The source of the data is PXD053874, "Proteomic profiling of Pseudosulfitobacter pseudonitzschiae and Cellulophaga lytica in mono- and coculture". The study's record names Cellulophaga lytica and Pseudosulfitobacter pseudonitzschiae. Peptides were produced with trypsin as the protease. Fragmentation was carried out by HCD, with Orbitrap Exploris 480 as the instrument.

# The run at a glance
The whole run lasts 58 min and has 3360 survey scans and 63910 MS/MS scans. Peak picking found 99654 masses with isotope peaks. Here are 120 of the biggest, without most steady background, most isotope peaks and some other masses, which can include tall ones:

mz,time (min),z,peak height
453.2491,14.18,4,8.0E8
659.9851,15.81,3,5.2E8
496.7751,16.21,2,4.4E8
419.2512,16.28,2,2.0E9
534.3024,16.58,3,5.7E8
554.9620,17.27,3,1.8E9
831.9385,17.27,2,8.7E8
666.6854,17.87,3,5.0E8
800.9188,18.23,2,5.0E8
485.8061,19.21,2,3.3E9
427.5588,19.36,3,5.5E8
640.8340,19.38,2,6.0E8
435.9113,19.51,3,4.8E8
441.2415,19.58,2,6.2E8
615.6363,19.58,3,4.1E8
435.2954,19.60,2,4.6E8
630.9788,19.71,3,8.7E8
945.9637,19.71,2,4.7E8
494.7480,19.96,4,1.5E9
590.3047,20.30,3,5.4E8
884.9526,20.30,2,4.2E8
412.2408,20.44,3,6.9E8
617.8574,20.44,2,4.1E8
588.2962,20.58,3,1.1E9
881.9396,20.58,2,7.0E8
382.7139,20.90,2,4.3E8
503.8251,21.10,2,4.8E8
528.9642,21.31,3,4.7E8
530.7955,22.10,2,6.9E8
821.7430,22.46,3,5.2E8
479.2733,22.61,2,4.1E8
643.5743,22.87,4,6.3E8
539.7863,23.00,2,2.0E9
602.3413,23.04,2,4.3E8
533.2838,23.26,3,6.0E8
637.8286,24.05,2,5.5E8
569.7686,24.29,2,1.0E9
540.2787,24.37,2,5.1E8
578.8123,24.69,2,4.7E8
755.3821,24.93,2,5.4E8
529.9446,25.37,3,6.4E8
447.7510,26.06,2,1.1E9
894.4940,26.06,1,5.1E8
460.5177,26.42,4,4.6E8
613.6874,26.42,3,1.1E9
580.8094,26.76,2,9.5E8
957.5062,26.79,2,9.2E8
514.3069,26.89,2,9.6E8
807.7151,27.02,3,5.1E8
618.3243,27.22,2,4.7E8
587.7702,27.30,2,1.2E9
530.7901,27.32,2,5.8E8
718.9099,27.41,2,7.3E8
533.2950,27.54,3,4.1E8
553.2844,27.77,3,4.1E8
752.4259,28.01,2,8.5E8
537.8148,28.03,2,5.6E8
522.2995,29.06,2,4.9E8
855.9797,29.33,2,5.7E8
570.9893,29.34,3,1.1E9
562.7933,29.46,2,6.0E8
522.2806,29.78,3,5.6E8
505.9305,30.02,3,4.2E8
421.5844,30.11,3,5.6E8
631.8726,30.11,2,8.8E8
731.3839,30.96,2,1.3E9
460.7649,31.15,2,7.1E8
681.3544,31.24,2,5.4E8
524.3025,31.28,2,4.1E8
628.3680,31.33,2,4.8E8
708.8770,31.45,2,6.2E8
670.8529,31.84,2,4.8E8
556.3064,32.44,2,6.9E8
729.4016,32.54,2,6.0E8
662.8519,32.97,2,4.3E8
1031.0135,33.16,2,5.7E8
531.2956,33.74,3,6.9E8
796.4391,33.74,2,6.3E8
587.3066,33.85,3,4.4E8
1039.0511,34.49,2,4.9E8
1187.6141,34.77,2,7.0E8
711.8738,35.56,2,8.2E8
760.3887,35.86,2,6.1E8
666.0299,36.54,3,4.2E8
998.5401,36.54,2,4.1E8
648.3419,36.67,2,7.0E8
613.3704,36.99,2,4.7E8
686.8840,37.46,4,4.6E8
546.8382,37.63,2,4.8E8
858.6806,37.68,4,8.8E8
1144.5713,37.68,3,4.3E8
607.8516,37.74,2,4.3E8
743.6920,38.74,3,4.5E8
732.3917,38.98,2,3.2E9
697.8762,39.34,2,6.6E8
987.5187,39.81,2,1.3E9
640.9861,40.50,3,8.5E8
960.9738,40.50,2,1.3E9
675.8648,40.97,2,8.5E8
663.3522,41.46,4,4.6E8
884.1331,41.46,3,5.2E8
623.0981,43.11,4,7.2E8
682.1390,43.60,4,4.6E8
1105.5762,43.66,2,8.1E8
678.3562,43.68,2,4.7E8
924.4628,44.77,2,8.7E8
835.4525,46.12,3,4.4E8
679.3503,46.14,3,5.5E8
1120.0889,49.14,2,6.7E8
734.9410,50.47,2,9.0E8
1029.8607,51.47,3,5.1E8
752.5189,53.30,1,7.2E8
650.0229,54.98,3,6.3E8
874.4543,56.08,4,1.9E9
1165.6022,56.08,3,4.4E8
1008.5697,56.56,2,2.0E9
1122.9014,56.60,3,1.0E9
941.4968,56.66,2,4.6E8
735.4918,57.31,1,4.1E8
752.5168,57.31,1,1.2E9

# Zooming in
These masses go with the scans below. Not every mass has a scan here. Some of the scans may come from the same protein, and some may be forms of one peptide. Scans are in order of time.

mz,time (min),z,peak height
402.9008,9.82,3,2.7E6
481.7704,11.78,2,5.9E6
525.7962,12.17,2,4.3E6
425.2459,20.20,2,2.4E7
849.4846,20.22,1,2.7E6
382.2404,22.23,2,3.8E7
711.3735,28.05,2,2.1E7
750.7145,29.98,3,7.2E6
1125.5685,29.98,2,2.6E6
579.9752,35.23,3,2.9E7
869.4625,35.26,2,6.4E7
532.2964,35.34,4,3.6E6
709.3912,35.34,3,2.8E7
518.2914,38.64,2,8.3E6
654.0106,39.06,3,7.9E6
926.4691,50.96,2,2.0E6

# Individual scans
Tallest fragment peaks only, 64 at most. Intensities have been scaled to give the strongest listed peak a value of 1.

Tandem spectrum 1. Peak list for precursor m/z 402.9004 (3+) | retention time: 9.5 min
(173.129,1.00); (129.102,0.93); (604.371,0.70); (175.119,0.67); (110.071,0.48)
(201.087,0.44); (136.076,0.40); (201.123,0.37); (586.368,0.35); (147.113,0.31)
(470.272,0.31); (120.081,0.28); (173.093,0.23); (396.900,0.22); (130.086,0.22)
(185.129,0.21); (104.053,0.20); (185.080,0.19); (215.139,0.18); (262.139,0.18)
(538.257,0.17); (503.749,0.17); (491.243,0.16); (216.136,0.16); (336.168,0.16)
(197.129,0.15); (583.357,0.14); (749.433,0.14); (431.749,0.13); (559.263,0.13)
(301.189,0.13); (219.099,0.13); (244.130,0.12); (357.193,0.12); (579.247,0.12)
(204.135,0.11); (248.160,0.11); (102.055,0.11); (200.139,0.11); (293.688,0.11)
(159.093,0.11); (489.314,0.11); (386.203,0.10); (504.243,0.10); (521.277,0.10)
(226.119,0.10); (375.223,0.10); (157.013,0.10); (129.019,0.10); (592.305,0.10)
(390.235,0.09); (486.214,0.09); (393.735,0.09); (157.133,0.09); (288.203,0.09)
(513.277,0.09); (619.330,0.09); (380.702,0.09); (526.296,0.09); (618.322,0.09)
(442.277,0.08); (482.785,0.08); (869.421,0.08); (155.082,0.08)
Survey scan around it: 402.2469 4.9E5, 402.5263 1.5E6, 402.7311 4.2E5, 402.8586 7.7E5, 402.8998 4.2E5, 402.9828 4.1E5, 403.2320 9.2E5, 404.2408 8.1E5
Matched peaks:
mz,ion
175.119,y1
489.314,y4
586.368,y5
293.688,y5++
749.433,y6
375.223,y6++
482.785,y8++
102.055,a1
215.139,a2
396.900,precursor-H2O+++
136.076,imm. Y
Rank 1: EISKYPSVKR
Probability correct: 98%
Protein: Phenylalanine--tRNA ligase beta subunit (pheT, F0R9Z1)

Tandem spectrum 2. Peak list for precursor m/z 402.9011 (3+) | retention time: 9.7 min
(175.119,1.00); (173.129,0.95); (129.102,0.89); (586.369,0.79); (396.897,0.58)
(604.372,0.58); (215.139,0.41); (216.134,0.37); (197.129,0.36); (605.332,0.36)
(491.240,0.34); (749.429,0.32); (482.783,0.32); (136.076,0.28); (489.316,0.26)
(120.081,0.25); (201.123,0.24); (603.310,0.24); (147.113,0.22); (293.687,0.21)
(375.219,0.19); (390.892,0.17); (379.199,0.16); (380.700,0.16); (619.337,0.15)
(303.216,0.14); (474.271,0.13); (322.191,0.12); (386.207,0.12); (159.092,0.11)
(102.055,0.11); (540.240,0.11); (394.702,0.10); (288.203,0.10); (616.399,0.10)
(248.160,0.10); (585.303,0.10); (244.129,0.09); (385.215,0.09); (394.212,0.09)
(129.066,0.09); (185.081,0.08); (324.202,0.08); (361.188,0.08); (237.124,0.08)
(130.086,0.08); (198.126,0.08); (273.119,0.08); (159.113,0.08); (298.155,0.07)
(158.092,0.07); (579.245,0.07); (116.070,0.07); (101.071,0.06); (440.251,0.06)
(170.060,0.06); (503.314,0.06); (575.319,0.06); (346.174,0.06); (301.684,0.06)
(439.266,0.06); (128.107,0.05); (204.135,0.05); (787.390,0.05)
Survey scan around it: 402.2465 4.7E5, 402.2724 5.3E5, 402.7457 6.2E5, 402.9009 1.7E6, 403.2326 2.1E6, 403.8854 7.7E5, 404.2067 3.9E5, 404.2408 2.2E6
Same precursor as scan 1 and at about the same time. Shared peaks include that scan's y1, y4, y5, y5++, y6, y6++ and y8++.
Matched peaks:
mz,ion
175.119,y1
303.216,y2
489.316,y4
586.369,y5
293.687,y5++
749.429,y6
375.219,y6++
439.266,y7++
482.783,y8++
322.191,y8+++
158.092,y1-NH3
474.271,y8-NH3++
440.251,b4-H2O
603.310,b5-H2O
787.390,b7-H2O
394.702,b7-NH3++
102.055,a1
215.139,a2
396.897,precursor-H2O+++
173.129,int(IS-CO)
201.123,int(IS)
216.134,int(SK)
361.188,int(SKY-H2O)
379.199,int(SKY)
136.076,imm. Y
Rank 1: EISKYPSVKR
Probability correct: 99%
Protein: Phenylalanine--tRNA ligase beta subunit (pheT, F0R9Z1)

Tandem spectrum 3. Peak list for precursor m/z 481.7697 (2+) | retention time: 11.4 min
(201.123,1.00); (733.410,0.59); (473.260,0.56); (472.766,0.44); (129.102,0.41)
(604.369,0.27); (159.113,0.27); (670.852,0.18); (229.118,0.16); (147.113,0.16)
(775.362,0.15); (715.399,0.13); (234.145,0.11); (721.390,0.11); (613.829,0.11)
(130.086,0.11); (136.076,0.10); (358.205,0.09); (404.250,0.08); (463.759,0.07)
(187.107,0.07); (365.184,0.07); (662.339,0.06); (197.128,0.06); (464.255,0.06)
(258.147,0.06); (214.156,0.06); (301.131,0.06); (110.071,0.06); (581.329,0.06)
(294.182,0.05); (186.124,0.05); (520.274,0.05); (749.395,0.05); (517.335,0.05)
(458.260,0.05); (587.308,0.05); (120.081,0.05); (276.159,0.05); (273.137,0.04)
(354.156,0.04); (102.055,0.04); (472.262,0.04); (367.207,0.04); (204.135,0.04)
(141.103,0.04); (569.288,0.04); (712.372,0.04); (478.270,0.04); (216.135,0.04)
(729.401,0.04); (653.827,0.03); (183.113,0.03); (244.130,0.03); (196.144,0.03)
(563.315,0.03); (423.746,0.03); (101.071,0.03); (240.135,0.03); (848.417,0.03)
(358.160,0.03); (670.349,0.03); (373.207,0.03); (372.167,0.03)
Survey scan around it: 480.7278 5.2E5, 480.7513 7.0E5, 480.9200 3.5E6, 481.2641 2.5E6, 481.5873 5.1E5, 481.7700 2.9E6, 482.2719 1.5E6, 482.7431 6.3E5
Matched peaks:
mz,ion
147.113,y1
276.159,y2
404.250,y3
517.335,y4
604.369,y5
733.410,y6
367.207,y6++
423.746,y7++
229.118,b2
358.160,b3
129.102,y1-H2O
130.086,y1-NH3
258.147,y2-H2O
715.399,y6-H2O
358.205,y6-H2O++
201.123,a2
472.262,precursor-H2O++
458.260,int(ESLK)
102.055,imm. E
472.766,precursor-H2O++ M+1
Rank 1: DIESLKEK at M+1
Probability correct: 90%
Protein: Inosine-5'-monophosphate dehydrogenase (guaB, F0RFY9)
Further peaks fit a co-eluting peptide: QIDKIMSK (2+, m/z 481.77): y2 234.145, y3 365.184, y4 478.270, y6 721.390, b6 729.401

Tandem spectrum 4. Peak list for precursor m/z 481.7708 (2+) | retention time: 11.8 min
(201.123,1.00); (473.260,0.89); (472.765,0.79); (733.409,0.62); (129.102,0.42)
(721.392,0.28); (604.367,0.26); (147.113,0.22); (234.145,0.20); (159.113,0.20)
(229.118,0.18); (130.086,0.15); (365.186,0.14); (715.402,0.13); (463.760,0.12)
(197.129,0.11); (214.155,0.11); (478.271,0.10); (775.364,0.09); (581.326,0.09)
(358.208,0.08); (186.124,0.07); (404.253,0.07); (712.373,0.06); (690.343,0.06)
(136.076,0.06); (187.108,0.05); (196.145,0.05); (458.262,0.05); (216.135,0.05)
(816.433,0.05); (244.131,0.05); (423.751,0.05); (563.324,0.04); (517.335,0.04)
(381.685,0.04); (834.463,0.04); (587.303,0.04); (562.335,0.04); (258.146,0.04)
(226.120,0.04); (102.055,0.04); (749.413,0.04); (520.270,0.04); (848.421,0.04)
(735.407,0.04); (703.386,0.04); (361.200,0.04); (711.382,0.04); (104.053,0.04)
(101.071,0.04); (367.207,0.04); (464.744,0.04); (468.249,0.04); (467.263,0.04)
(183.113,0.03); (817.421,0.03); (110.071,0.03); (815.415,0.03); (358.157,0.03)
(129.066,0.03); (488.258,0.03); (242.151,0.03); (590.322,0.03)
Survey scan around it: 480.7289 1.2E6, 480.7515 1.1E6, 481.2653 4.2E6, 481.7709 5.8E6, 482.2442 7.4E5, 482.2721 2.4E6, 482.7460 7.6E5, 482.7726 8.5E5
Matched peaks:
mz,ion
147.113,y1
234.145,y2
365.186,y3
478.271,y4
721.392,y6
361.200,y6++
242.151,b2
816.433,b7
129.102,y1-H2O
130.086,y1-NH3
216.135,y2-H2O
703.386,y6-H2O
467.263,b4-H2O
468.249,b4-NH3
581.326,b5-NH3
711.382,b6-H2O
712.373,b6-NH3
101.071,a1
214.155,a2
472.765,precursor-H2O++
473.260,precursor-NH3++
244.131,int(DK)
488.258,int(DKIM)
104.053,imm. M
Rank 1: QIDKIMSK
Probability correct: 99%
Protein: Phenylalanine--tRNA ligase beta subunit (pheT, F0R9Z1)
Further peaks fit a co-eluting peptide: DIESLKEK (2+, m/z 481.26): b2 229.118, y3 404.253, y4 517.335, y5 604.367, y6 733.409, b7 815.415

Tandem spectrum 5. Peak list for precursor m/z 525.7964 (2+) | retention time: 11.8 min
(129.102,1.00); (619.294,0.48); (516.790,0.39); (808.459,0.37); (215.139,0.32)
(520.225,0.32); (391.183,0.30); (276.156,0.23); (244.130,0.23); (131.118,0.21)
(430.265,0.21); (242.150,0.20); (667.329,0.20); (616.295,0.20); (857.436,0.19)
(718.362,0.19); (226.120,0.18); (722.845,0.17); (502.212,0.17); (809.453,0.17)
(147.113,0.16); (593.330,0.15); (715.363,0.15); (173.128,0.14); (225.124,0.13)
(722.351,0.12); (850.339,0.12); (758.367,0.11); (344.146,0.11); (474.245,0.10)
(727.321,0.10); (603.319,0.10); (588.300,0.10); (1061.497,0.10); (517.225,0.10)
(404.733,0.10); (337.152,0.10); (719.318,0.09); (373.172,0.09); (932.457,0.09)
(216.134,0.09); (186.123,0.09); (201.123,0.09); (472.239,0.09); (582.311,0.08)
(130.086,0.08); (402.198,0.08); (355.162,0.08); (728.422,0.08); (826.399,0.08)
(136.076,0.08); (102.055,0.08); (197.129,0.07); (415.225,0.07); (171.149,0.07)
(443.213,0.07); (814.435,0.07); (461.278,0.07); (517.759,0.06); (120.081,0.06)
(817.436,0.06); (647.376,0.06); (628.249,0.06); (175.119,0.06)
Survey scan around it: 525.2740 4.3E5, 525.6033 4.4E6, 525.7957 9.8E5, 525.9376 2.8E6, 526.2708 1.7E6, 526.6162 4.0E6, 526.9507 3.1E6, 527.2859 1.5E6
Compared with scan 1, this peptide measures about 156.10 Da lighter. Moved by the same mass, divided by the ion's charge: that scan's y5 to 430.265 (y4 here), y6 to 593.330 (y5 here), y8++ to 404.733 (y7++ here).
Matched peaks:
mz,ion
147.113,y1
430.265,y4
593.330,y5
808.459,y7
404.733,y7++
461.278,y8++
129.102,y1-H2O
130.086,y1-NH3
225.124,b2-H2O
603.319,b5-H2O
102.055,a1
215.139,a2
516.790,precursor-H2O++
136.076,imm. Y
Rank 1: EISKYPSVK
Probability correct: 99%
Protein: Phenylalanine--tRNA ligase beta subunit (pheT, F0R9Z1)

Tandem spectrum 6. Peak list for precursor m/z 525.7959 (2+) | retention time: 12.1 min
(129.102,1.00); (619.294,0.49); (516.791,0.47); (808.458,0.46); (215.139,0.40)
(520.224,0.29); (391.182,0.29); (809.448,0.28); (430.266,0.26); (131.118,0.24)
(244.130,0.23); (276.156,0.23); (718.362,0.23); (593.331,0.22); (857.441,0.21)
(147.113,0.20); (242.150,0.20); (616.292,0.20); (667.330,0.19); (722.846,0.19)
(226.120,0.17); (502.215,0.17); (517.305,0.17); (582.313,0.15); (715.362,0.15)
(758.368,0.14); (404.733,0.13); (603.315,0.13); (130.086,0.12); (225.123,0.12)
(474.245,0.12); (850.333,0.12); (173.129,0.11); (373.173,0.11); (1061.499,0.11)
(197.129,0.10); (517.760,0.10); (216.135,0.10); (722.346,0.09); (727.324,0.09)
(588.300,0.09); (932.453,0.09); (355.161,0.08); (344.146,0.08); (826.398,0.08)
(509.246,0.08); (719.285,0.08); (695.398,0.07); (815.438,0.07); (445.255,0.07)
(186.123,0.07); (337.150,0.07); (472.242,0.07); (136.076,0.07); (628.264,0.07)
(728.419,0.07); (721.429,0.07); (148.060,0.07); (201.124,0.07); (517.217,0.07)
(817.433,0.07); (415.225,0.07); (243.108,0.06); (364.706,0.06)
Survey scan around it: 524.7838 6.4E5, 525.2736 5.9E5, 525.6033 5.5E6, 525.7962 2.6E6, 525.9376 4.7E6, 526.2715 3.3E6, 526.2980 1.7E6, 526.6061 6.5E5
Same precursor as scan 5 and at about the same time. Recurring here: scan 5's y1, y4, y5, y7 and y7++.
Matched peaks:
mz,ion
147.113,y1
430.266,y4
593.331,y5
721.429,y6
808.458,y7
404.733,y7++
129.102,y1-H2O
130.086,y1-NH3
225.123,b2-H2O
603.315,b5-H2O
215.139,a2
516.791,precursor-H2O++
136.076,imm. Y
Rank 1: EISKYPSVK
Probability correct: 99%
Protein: Phenylalanine--tRNA ligase beta subunit (pheT, F0R9Z1)

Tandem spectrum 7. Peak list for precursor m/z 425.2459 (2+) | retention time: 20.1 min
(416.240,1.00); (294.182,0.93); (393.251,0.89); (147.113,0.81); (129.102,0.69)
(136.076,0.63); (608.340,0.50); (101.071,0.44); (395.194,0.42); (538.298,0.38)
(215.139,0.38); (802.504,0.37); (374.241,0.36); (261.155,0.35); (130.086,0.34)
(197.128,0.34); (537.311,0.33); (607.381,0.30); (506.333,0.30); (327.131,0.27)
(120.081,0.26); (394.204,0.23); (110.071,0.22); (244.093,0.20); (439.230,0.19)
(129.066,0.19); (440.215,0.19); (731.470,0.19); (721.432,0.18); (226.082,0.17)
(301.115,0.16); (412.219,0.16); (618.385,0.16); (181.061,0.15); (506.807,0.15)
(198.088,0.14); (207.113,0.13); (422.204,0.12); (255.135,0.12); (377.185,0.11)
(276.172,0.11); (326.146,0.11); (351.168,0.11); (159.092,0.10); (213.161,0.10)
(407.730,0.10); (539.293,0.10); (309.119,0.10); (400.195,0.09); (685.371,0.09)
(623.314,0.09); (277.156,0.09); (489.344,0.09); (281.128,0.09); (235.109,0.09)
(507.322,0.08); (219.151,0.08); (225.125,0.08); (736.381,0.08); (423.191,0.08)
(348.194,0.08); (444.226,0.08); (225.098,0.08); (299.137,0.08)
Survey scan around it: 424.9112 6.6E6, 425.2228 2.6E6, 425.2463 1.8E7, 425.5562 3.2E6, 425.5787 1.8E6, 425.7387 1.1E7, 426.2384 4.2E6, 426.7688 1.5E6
Matched peaks:
mz,ion
147.113,y1
294.182,y2
393.251,y3
506.333,y4
607.381,y5
721.432,y6
129.102,y1-H2O
130.086,y1-NH3
276.172,y2-H2O
277.156,y2-NH3
225.098,b2-H2O
226.082,b2-NH3
326.146,b3-H2O
327.131,b3-NH3
439.230,b4-H2O
440.215,b4-NH3
538.298,b5-H2O
685.371,b6-H2O
101.071,a1
416.240,precursor-H2O++
197.128,int(TI-H2O)
213.161,int(IV)
215.139,int(TI)
120.081,imm. F
Rank 1: QNTIVFK
Probability correct: 99%
Protein: Phenylalanine--tRNA ligase beta subunit (pheT, F0R9Z1)
Further peaks fit a co-eluting peptide: AGDQVALEKLTK (3+, m/z 424.91): b2 129.066, b3 244.093, y4 489.344, y5 618.385, y6 731.470, y7 802.504

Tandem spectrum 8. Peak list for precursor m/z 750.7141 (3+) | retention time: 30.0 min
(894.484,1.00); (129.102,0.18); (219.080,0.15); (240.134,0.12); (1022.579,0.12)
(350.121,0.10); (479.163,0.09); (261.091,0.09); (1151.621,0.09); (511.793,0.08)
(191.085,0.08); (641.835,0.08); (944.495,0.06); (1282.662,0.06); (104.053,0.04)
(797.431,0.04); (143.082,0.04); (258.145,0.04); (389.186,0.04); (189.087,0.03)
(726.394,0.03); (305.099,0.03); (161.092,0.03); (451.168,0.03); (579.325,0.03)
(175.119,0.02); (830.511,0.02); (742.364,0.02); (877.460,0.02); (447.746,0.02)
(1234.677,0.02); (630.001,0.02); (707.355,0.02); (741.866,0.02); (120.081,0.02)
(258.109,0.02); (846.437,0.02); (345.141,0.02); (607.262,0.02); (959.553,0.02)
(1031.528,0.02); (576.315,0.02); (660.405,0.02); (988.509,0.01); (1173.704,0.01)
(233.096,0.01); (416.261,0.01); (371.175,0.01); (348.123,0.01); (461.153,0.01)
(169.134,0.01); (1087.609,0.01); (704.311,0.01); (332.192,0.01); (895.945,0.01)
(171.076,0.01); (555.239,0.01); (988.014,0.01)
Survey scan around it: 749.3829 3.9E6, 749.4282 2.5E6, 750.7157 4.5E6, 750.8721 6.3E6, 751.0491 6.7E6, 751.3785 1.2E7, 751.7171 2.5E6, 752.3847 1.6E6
Matched peaks:
mz,ion
332.192,y3
660.405,y6
830.511,y8
959.553,y9
1087.609,y10
1234.677,y11
846.437,y15++
944.495,y17++
988.014,y18++
1031.528,y19++
189.087,b2
129.102,y1-H2O
171.076,b2-H2O
258.109,b3-H2O
345.141,b4-H2O
161.092,a2
120.081,imm. F
988.509,y18++ M+1
Rank 1: TSSSPVENDVFQEGLSLKANK
Probability correct: 90%
Protein: Phenylalanine--tRNA ligase beta subunit (pheT, F0R9Z1)

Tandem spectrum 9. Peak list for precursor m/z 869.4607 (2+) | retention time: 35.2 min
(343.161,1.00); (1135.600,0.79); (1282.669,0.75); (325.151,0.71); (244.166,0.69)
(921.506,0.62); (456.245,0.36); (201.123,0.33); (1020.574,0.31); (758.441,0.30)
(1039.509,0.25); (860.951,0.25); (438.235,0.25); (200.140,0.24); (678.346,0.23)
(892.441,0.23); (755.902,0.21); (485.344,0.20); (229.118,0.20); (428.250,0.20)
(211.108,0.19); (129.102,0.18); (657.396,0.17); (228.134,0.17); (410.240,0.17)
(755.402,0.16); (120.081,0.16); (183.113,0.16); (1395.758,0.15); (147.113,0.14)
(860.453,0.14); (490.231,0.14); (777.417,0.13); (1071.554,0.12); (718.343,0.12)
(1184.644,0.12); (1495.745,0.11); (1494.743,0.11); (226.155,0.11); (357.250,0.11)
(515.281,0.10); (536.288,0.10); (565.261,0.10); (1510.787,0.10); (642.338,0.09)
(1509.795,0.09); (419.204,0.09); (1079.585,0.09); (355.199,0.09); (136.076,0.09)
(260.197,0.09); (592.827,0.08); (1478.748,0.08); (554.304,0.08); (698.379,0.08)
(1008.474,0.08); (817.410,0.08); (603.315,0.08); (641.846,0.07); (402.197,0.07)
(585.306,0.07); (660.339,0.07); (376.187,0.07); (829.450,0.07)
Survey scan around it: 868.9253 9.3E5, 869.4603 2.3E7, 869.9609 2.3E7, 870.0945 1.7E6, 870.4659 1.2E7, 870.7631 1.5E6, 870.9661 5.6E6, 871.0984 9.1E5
Matched peaks:
mz,ion
147.113,y1
244.166,y2
357.250,y3
485.344,y4
657.396,y6
758.441,y7
921.506,y8
1020.574,y9
1135.600,y10
1282.669,y11
1395.758,y12
698.379,y12++
1509.795,y13
755.402,y13++
229.118,b2
343.161,b3
456.245,b4
603.315,b5
718.343,b6
817.410,b7
1494.743,b13
129.102,y1-H2O
226.155,y2-H2O
211.108,b2-H2O
325.151,b3-H2O
438.235,b4-H2O
585.306,b5-H2O
201.123,a2
428.250,a4
860.453,precursor-H2O++
860.951,precursor-NH3++
200.140,int(NL-CO)
228.134,int(NL)
376.187,int(LFD)
402.197,int(TGDK)
490.231,int(NLFD)
120.081,imm. F
136.076,imm. Y
755.902,y13++ M+1
1495.745,b13 M+1
1510.787,y13 M+1
Rank 1: EVNLFDVYTGDKLPK
Probability correct: 99%
Protein: Phenylalanine--tRNA ligase beta subunit (pheT, F0R9Z1)
Further peaks fit a co-eluting peptide: RFDQPATVGVIYMLK (2+, m/z 869.47): y2 260.197, b3 419.204, y4 554.304, b10 1071.554, b11 1184.644, b13 1478.748

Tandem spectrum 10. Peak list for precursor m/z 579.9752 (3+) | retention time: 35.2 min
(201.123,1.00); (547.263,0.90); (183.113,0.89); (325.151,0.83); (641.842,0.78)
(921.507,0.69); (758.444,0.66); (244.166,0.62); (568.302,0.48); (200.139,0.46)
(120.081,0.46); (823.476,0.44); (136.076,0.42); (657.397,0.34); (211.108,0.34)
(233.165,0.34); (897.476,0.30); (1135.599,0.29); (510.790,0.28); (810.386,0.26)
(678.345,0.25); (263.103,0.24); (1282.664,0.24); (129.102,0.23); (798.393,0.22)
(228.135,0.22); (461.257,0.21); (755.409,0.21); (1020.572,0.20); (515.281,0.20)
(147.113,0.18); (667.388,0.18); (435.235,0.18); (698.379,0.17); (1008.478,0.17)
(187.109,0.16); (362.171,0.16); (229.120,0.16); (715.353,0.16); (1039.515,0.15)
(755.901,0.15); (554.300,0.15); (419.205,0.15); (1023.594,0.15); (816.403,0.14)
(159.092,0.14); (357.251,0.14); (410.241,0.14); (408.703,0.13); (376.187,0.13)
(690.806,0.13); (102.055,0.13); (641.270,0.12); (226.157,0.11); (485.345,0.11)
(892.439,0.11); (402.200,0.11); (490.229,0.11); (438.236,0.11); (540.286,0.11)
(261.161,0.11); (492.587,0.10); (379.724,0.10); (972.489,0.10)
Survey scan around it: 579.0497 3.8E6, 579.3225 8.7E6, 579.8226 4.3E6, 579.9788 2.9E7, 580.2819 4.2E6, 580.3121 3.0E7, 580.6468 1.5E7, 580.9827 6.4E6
The same neutral mass as scan 9, at another charge and at about the same time. Recurring here: that scan's y6, y7, y8, y9, y10, y11, y12++ and y13++.
Matched peaks:
mz,ion
147.113,y1
244.166,y2
357.251,y3
485.345,y4
657.397,y6
758.444,y7
379.724,y7++
921.507,y8
461.257,y8++
1020.572,y9
510.790,y9++
1135.599,y10
568.302,y10++
1282.664,y11
641.842,y11++
698.379,y12++
755.409,y13++
229.120,b2
129.102,y1-H2O
226.157,y2-H2O
211.108,b2-H2O
325.151,b3-H2O
438.236,b4-H2O
102.055,a1
201.123,a2
200.139,int(NL-CO)
228.135,int(NL)
233.165,int(LF-CO)
261.161,int(LF)
263.103,int(FD)
362.171,int(FDV)
376.187,int(LFD)
402.200,int(TGDK)
490.229,int(NLFD)
120.081,imm. F
136.076,imm. Y
Rank 1: EVNLFDVYTGDKLPK
Probability correct: 99%
Protein: Phenylalanine--tRNA ligase beta subunit (pheT, F0R9Z1)
Further peaks fit a co-eluting peptide: RFDQPATVGVIYMLK (3+, m/z 579.99): b3 419.205, b4 547.263, y4 554.300, y5 667.388, b6 715.353, b7 816.403, y7 823.476, b9 972.489, y9 1023.594

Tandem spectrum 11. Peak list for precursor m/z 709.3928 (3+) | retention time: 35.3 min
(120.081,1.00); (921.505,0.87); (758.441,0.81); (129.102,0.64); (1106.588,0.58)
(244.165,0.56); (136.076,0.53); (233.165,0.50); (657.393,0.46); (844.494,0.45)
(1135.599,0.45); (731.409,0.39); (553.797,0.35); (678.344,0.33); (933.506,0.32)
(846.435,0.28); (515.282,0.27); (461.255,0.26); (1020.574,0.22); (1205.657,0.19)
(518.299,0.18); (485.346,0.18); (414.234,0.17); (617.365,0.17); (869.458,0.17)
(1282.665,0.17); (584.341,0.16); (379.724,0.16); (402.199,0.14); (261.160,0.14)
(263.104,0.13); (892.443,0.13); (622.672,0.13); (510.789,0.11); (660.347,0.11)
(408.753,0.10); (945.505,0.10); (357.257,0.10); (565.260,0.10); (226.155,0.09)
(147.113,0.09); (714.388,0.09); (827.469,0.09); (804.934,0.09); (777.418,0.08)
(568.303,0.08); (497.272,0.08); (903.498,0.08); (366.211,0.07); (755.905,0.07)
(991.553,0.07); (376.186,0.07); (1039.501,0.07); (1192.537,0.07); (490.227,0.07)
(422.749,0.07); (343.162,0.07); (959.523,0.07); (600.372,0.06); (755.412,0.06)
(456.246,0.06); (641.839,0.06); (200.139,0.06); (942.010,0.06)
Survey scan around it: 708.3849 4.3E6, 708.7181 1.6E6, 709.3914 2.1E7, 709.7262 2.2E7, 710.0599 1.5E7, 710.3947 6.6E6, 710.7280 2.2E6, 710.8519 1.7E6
Against scan 9, this peptide measures about 388.25 Da heavier. The peaks in common include that scan's y2, y4, y6, y7, y8, y9, y10 and y11. Shifted by that mass: scan 9's b2 to 617.365 (b5 here), b3 to 731.409 (b6 here), b4 to 844.494 (b7 here), b5 to 991.553 (b8 here), b6 to 1106.588 (b9 here).
Matched peaks:
mz,ion
147.113,y1
244.165,y2
485.346,y4
600.372,y5
657.393,y6
758.441,y7
379.724,y7++
921.505,y8
461.255,y8++
1020.574,y9
510.789,y9++
1135.599,y10
568.303,y10++
1282.665,y11
641.839,y11++
804.934,y14++
869.458,y15++
933.506,y16++
622.672,y16+++
261.160,b2
518.299,b4
617.365,b5
731.409,b6
366.211,b6++
844.494,b7
422.749,b7++
991.553,b8
1106.588,b9
553.797,b9++
1205.657,b10
942.010,b16++
129.102,y1-H2O
226.155,y2-H2O
903.498,y8-H2O
714.388,b6-NH3
827.469,b7-NH3
414.234,b7-NH3++
233.165,a2
263.104,int(FD)
343.162,int(EVN)
376.186,int(LFD)
402.199,int(TGDK)
456.246,int(EVNL)
490.227,int(NLFD)
120.081,imm. F
136.076,imm. Y
Rank 1: FLKEVNLFDVYTGDKLPK
Probability correct: 99%
Protein: Phenylalanine--tRNA ligase beta subunit (pheT, F0R9Z1)

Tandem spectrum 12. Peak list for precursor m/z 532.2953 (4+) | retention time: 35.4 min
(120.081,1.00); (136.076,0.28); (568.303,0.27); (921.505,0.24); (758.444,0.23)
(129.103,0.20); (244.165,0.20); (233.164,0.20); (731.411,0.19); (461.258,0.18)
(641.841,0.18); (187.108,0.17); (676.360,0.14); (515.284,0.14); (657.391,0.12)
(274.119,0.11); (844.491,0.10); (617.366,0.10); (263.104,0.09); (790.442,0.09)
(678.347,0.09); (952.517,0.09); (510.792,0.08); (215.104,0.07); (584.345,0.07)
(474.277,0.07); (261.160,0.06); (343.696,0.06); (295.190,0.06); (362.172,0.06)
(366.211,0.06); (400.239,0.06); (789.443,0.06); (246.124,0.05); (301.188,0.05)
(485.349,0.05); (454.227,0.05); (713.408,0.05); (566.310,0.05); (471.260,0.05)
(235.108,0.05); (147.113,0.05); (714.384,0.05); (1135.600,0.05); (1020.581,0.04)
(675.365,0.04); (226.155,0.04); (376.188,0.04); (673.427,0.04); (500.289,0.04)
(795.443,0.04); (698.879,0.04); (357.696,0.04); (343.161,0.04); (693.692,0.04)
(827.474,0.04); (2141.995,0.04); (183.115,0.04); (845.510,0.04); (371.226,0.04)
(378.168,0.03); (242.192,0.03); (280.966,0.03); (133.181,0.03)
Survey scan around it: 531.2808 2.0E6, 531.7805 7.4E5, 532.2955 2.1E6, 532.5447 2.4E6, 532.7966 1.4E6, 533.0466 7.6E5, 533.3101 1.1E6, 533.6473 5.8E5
The same neutral mass as scan 11, at another charge and at about the same time. The peaks in common include scan 11's y7, y8, y8++, y9, y9++, y10, y10++ and y11++.
Matched peaks:
mz,ion
147.113,y1
244.165,y2
485.349,y4
657.391,y6
758.444,y7
921.505,y8
461.258,y8++
1020.581,y9
510.792,y9++
1135.600,y10
568.303,y10++
641.841,y11++
261.160,b2
617.366,b5
731.411,b6
366.211,b6++
844.491,b7
129.103,y1-H2O
226.155,y2-H2O
500.289,b4-H2O
713.408,b6-H2O
714.384,b6-NH3
357.696,b6-NH3++
827.474,b7-NH3
676.360,b11-NH3++
233.164,a2
187.108,int(DV-CO)
215.104,int(DV)
235.108,int(FD-CO)
263.104,int(FD)
343.161,int(EVN)
362.172,int(FDV)
376.188,int(LFD)
378.168,int(DVY)
471.260,int(KEVN)
120.081,imm. F
136.076,imm. Y
Rank 1: FLKEVNLFDVYTGDKLPK
Probability correct: 99%
Protein: Phenylalanine--tRNA ligase beta subunit (pheT, F0R9Z1)

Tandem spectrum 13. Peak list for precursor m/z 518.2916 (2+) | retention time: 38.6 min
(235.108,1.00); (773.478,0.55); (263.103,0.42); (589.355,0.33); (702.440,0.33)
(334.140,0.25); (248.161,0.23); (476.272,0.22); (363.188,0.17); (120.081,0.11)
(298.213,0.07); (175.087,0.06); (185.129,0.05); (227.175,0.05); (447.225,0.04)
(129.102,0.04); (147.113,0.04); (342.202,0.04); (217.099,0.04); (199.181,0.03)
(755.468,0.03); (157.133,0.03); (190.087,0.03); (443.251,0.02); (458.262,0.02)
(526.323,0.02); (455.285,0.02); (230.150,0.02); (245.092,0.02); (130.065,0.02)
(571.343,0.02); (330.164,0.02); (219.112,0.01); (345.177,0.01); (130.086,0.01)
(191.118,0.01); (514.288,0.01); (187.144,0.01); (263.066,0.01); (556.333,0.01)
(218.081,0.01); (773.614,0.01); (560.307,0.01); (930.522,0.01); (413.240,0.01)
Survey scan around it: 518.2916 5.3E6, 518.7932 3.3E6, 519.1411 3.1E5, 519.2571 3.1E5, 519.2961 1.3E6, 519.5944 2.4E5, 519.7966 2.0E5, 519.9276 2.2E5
Matched peaks:
mz,ion
147.113,y1
248.161,y2
363.188,y3
476.272,y4
589.355,y5
702.440,y6
773.478,y7
263.103,b2
334.140,b3
447.225,b4
560.307,b5
129.102,y1-H2O
130.086,y1-NH3
230.150,y2-H2O
345.177,y3-H2O
458.262,y4-H2O
571.343,y5-H2O
755.468,y7-H2O
245.092,b2-H2O
235.108,a2
157.133,int(AL-CO)
185.129,int(AL)
191.118,int(FA-CO)
199.181,int(LL-CO)
219.112,int(FA)
227.175,int(LL)
298.213,int(ALL)
330.164,int(LDT)
342.202,int(LLD)
443.251,int(LLDT)
455.285,int(LLLD)
120.081,imm. F
Rank 1: DFALLLDTK
Probability correct: 99%
Protein: Phenylalanine--tRNA ligase beta subunit (pheT, F0R9Z1)

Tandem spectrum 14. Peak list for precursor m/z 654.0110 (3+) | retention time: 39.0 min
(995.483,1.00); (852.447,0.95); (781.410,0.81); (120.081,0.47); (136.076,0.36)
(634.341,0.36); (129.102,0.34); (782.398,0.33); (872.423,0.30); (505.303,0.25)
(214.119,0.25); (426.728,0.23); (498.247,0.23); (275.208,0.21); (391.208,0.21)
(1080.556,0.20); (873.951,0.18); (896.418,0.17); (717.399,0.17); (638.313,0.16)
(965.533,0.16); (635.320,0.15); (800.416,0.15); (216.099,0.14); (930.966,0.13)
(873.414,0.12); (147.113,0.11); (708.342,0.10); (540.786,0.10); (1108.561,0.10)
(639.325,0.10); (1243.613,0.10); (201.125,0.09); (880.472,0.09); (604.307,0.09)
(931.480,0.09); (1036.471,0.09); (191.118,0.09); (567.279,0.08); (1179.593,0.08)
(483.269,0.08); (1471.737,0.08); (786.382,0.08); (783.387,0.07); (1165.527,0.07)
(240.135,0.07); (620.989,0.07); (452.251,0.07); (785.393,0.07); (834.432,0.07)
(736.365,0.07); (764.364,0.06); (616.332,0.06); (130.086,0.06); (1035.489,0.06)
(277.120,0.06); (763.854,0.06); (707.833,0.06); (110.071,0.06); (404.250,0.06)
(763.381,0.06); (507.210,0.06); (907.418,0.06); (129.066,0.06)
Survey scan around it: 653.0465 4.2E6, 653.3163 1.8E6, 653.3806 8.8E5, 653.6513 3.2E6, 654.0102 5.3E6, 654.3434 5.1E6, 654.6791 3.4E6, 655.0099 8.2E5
Matched peaks:
mz,ion
147.113,y1
275.208,y2
404.250,y3
505.303,y4
634.341,y5
781.410,y6
391.208,y6++
852.447,y7
426.728,y7++
965.533,y8
483.269,y8++
1080.556,y9
540.786,y9++
1243.613,y10
1471.737,y12
736.365,y12++
800.416,y13++
873.951,y14++
930.966,y15++
620.989,y15+++
214.119,b2
604.307,b5
717.399,b6
995.483,b8
498.247,b8++
1108.561,b9
1179.593,b10
129.102,y1-H2O
130.086,y1-NH3
616.332,y5-H2O
834.432,y7-H2O
277.120,int(FE)
507.210,int(DLYD)
120.081,imm. F
136.076,imm. Y
Rank 1: VNFKDLYDIAFETEKK
Probability correct: 99%
Protein: Phenylalanine--tRNA ligase beta subunit (pheT, F0R9Z1)

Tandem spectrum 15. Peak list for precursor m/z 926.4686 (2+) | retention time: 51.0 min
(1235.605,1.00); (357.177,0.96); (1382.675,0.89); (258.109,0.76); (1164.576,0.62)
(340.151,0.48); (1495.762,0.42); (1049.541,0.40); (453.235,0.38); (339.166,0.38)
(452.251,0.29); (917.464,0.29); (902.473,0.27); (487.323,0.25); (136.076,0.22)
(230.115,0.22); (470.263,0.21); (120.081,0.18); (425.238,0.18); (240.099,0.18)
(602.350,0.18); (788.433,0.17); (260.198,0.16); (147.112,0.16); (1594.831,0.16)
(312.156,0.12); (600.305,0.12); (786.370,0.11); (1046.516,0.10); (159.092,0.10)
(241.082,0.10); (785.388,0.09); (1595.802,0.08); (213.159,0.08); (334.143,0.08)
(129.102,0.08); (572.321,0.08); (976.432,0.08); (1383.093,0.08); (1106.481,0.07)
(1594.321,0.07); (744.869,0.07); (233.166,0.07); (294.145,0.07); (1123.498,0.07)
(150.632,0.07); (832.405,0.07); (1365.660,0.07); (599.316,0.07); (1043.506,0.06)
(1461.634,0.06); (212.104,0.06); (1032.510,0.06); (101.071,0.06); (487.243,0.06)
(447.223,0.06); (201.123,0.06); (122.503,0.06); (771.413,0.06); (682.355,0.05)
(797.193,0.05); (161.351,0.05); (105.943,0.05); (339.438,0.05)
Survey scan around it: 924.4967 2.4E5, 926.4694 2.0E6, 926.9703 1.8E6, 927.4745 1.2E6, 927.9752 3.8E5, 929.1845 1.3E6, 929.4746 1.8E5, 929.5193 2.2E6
Matched peaks:
mz,ion
147.112,y1
260.198,y2
487.323,y4
602.350,y5
788.433,y6
902.473,y7
1049.541,y8
1164.576,y9
1235.605,y10
1382.675,y11
1495.762,y12
1594.831,y13
258.109,b2
357.177,b3
470.263,b4
129.102,y1-H2O
771.413,y6-NH3
1032.510,y8-NH3
1365.660,y11-NH3
240.099,b2-H2O
241.082,b2-NH3
339.166,b3-H2O
340.151,b3-NH3
452.251,b4-H2O
453.235,b4-NH3
599.316,b5-H2O
600.305,b5-NH3
785.388,b7-H2O
786.370,b7-NH3
1461.634,b12-H2O
101.071,a1
230.115,a2
917.464,precursor-H2O++
213.159,int(VL)
334.143,int(FAD)
447.223,int(LFAD)
120.081,imm. F
159.092,imm. W
Rank 1: QEVLFADFNWDNIIK
Probability correct: 99%
Protein: Phenylalanine--tRNA ligase beta subunit (pheT, F0R9Z1)

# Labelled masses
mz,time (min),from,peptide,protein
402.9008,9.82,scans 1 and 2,EISKYPSVKR,pheT
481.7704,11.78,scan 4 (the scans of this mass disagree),QIDKIMSK,pheT
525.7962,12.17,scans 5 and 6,EISKYPSVK,pheT
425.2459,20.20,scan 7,QNTIVFK,pheT
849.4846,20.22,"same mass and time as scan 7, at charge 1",QNTIVFK,pheT
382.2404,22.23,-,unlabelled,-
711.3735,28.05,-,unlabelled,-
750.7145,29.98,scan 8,TSSSPVENDVFQEGLSLKANK,pheT
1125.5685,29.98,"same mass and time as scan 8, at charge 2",TSSSPVENDVFQEGLSLKANK,pheT
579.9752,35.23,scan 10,EVNLFDVYTGDKLPK,pheT
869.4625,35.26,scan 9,EVNLFDVYTGDKLPK,pheT
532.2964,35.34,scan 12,FLKEVNLFDVYTGDKLPK,pheT
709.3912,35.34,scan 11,FLKEVNLFDVYTGDKLPK,pheT
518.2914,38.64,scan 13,DFALLLDTK,pheT
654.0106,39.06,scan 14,VNFKDLYDIAFETEKK,pheT
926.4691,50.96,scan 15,QEVLFADFNWDNIIK,pheT

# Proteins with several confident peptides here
- Scans 1, 2, 4, 5, 6, 7, 8, 9, 10, 11, 12, 13, 14 and 15: 10 peptides of Phenylalanine--tRNA ligase beta subunit (pheT, F0R9Z1). These scans cover residues 647-667, 688-702, 706-765 and 787-794 of its 808 residues.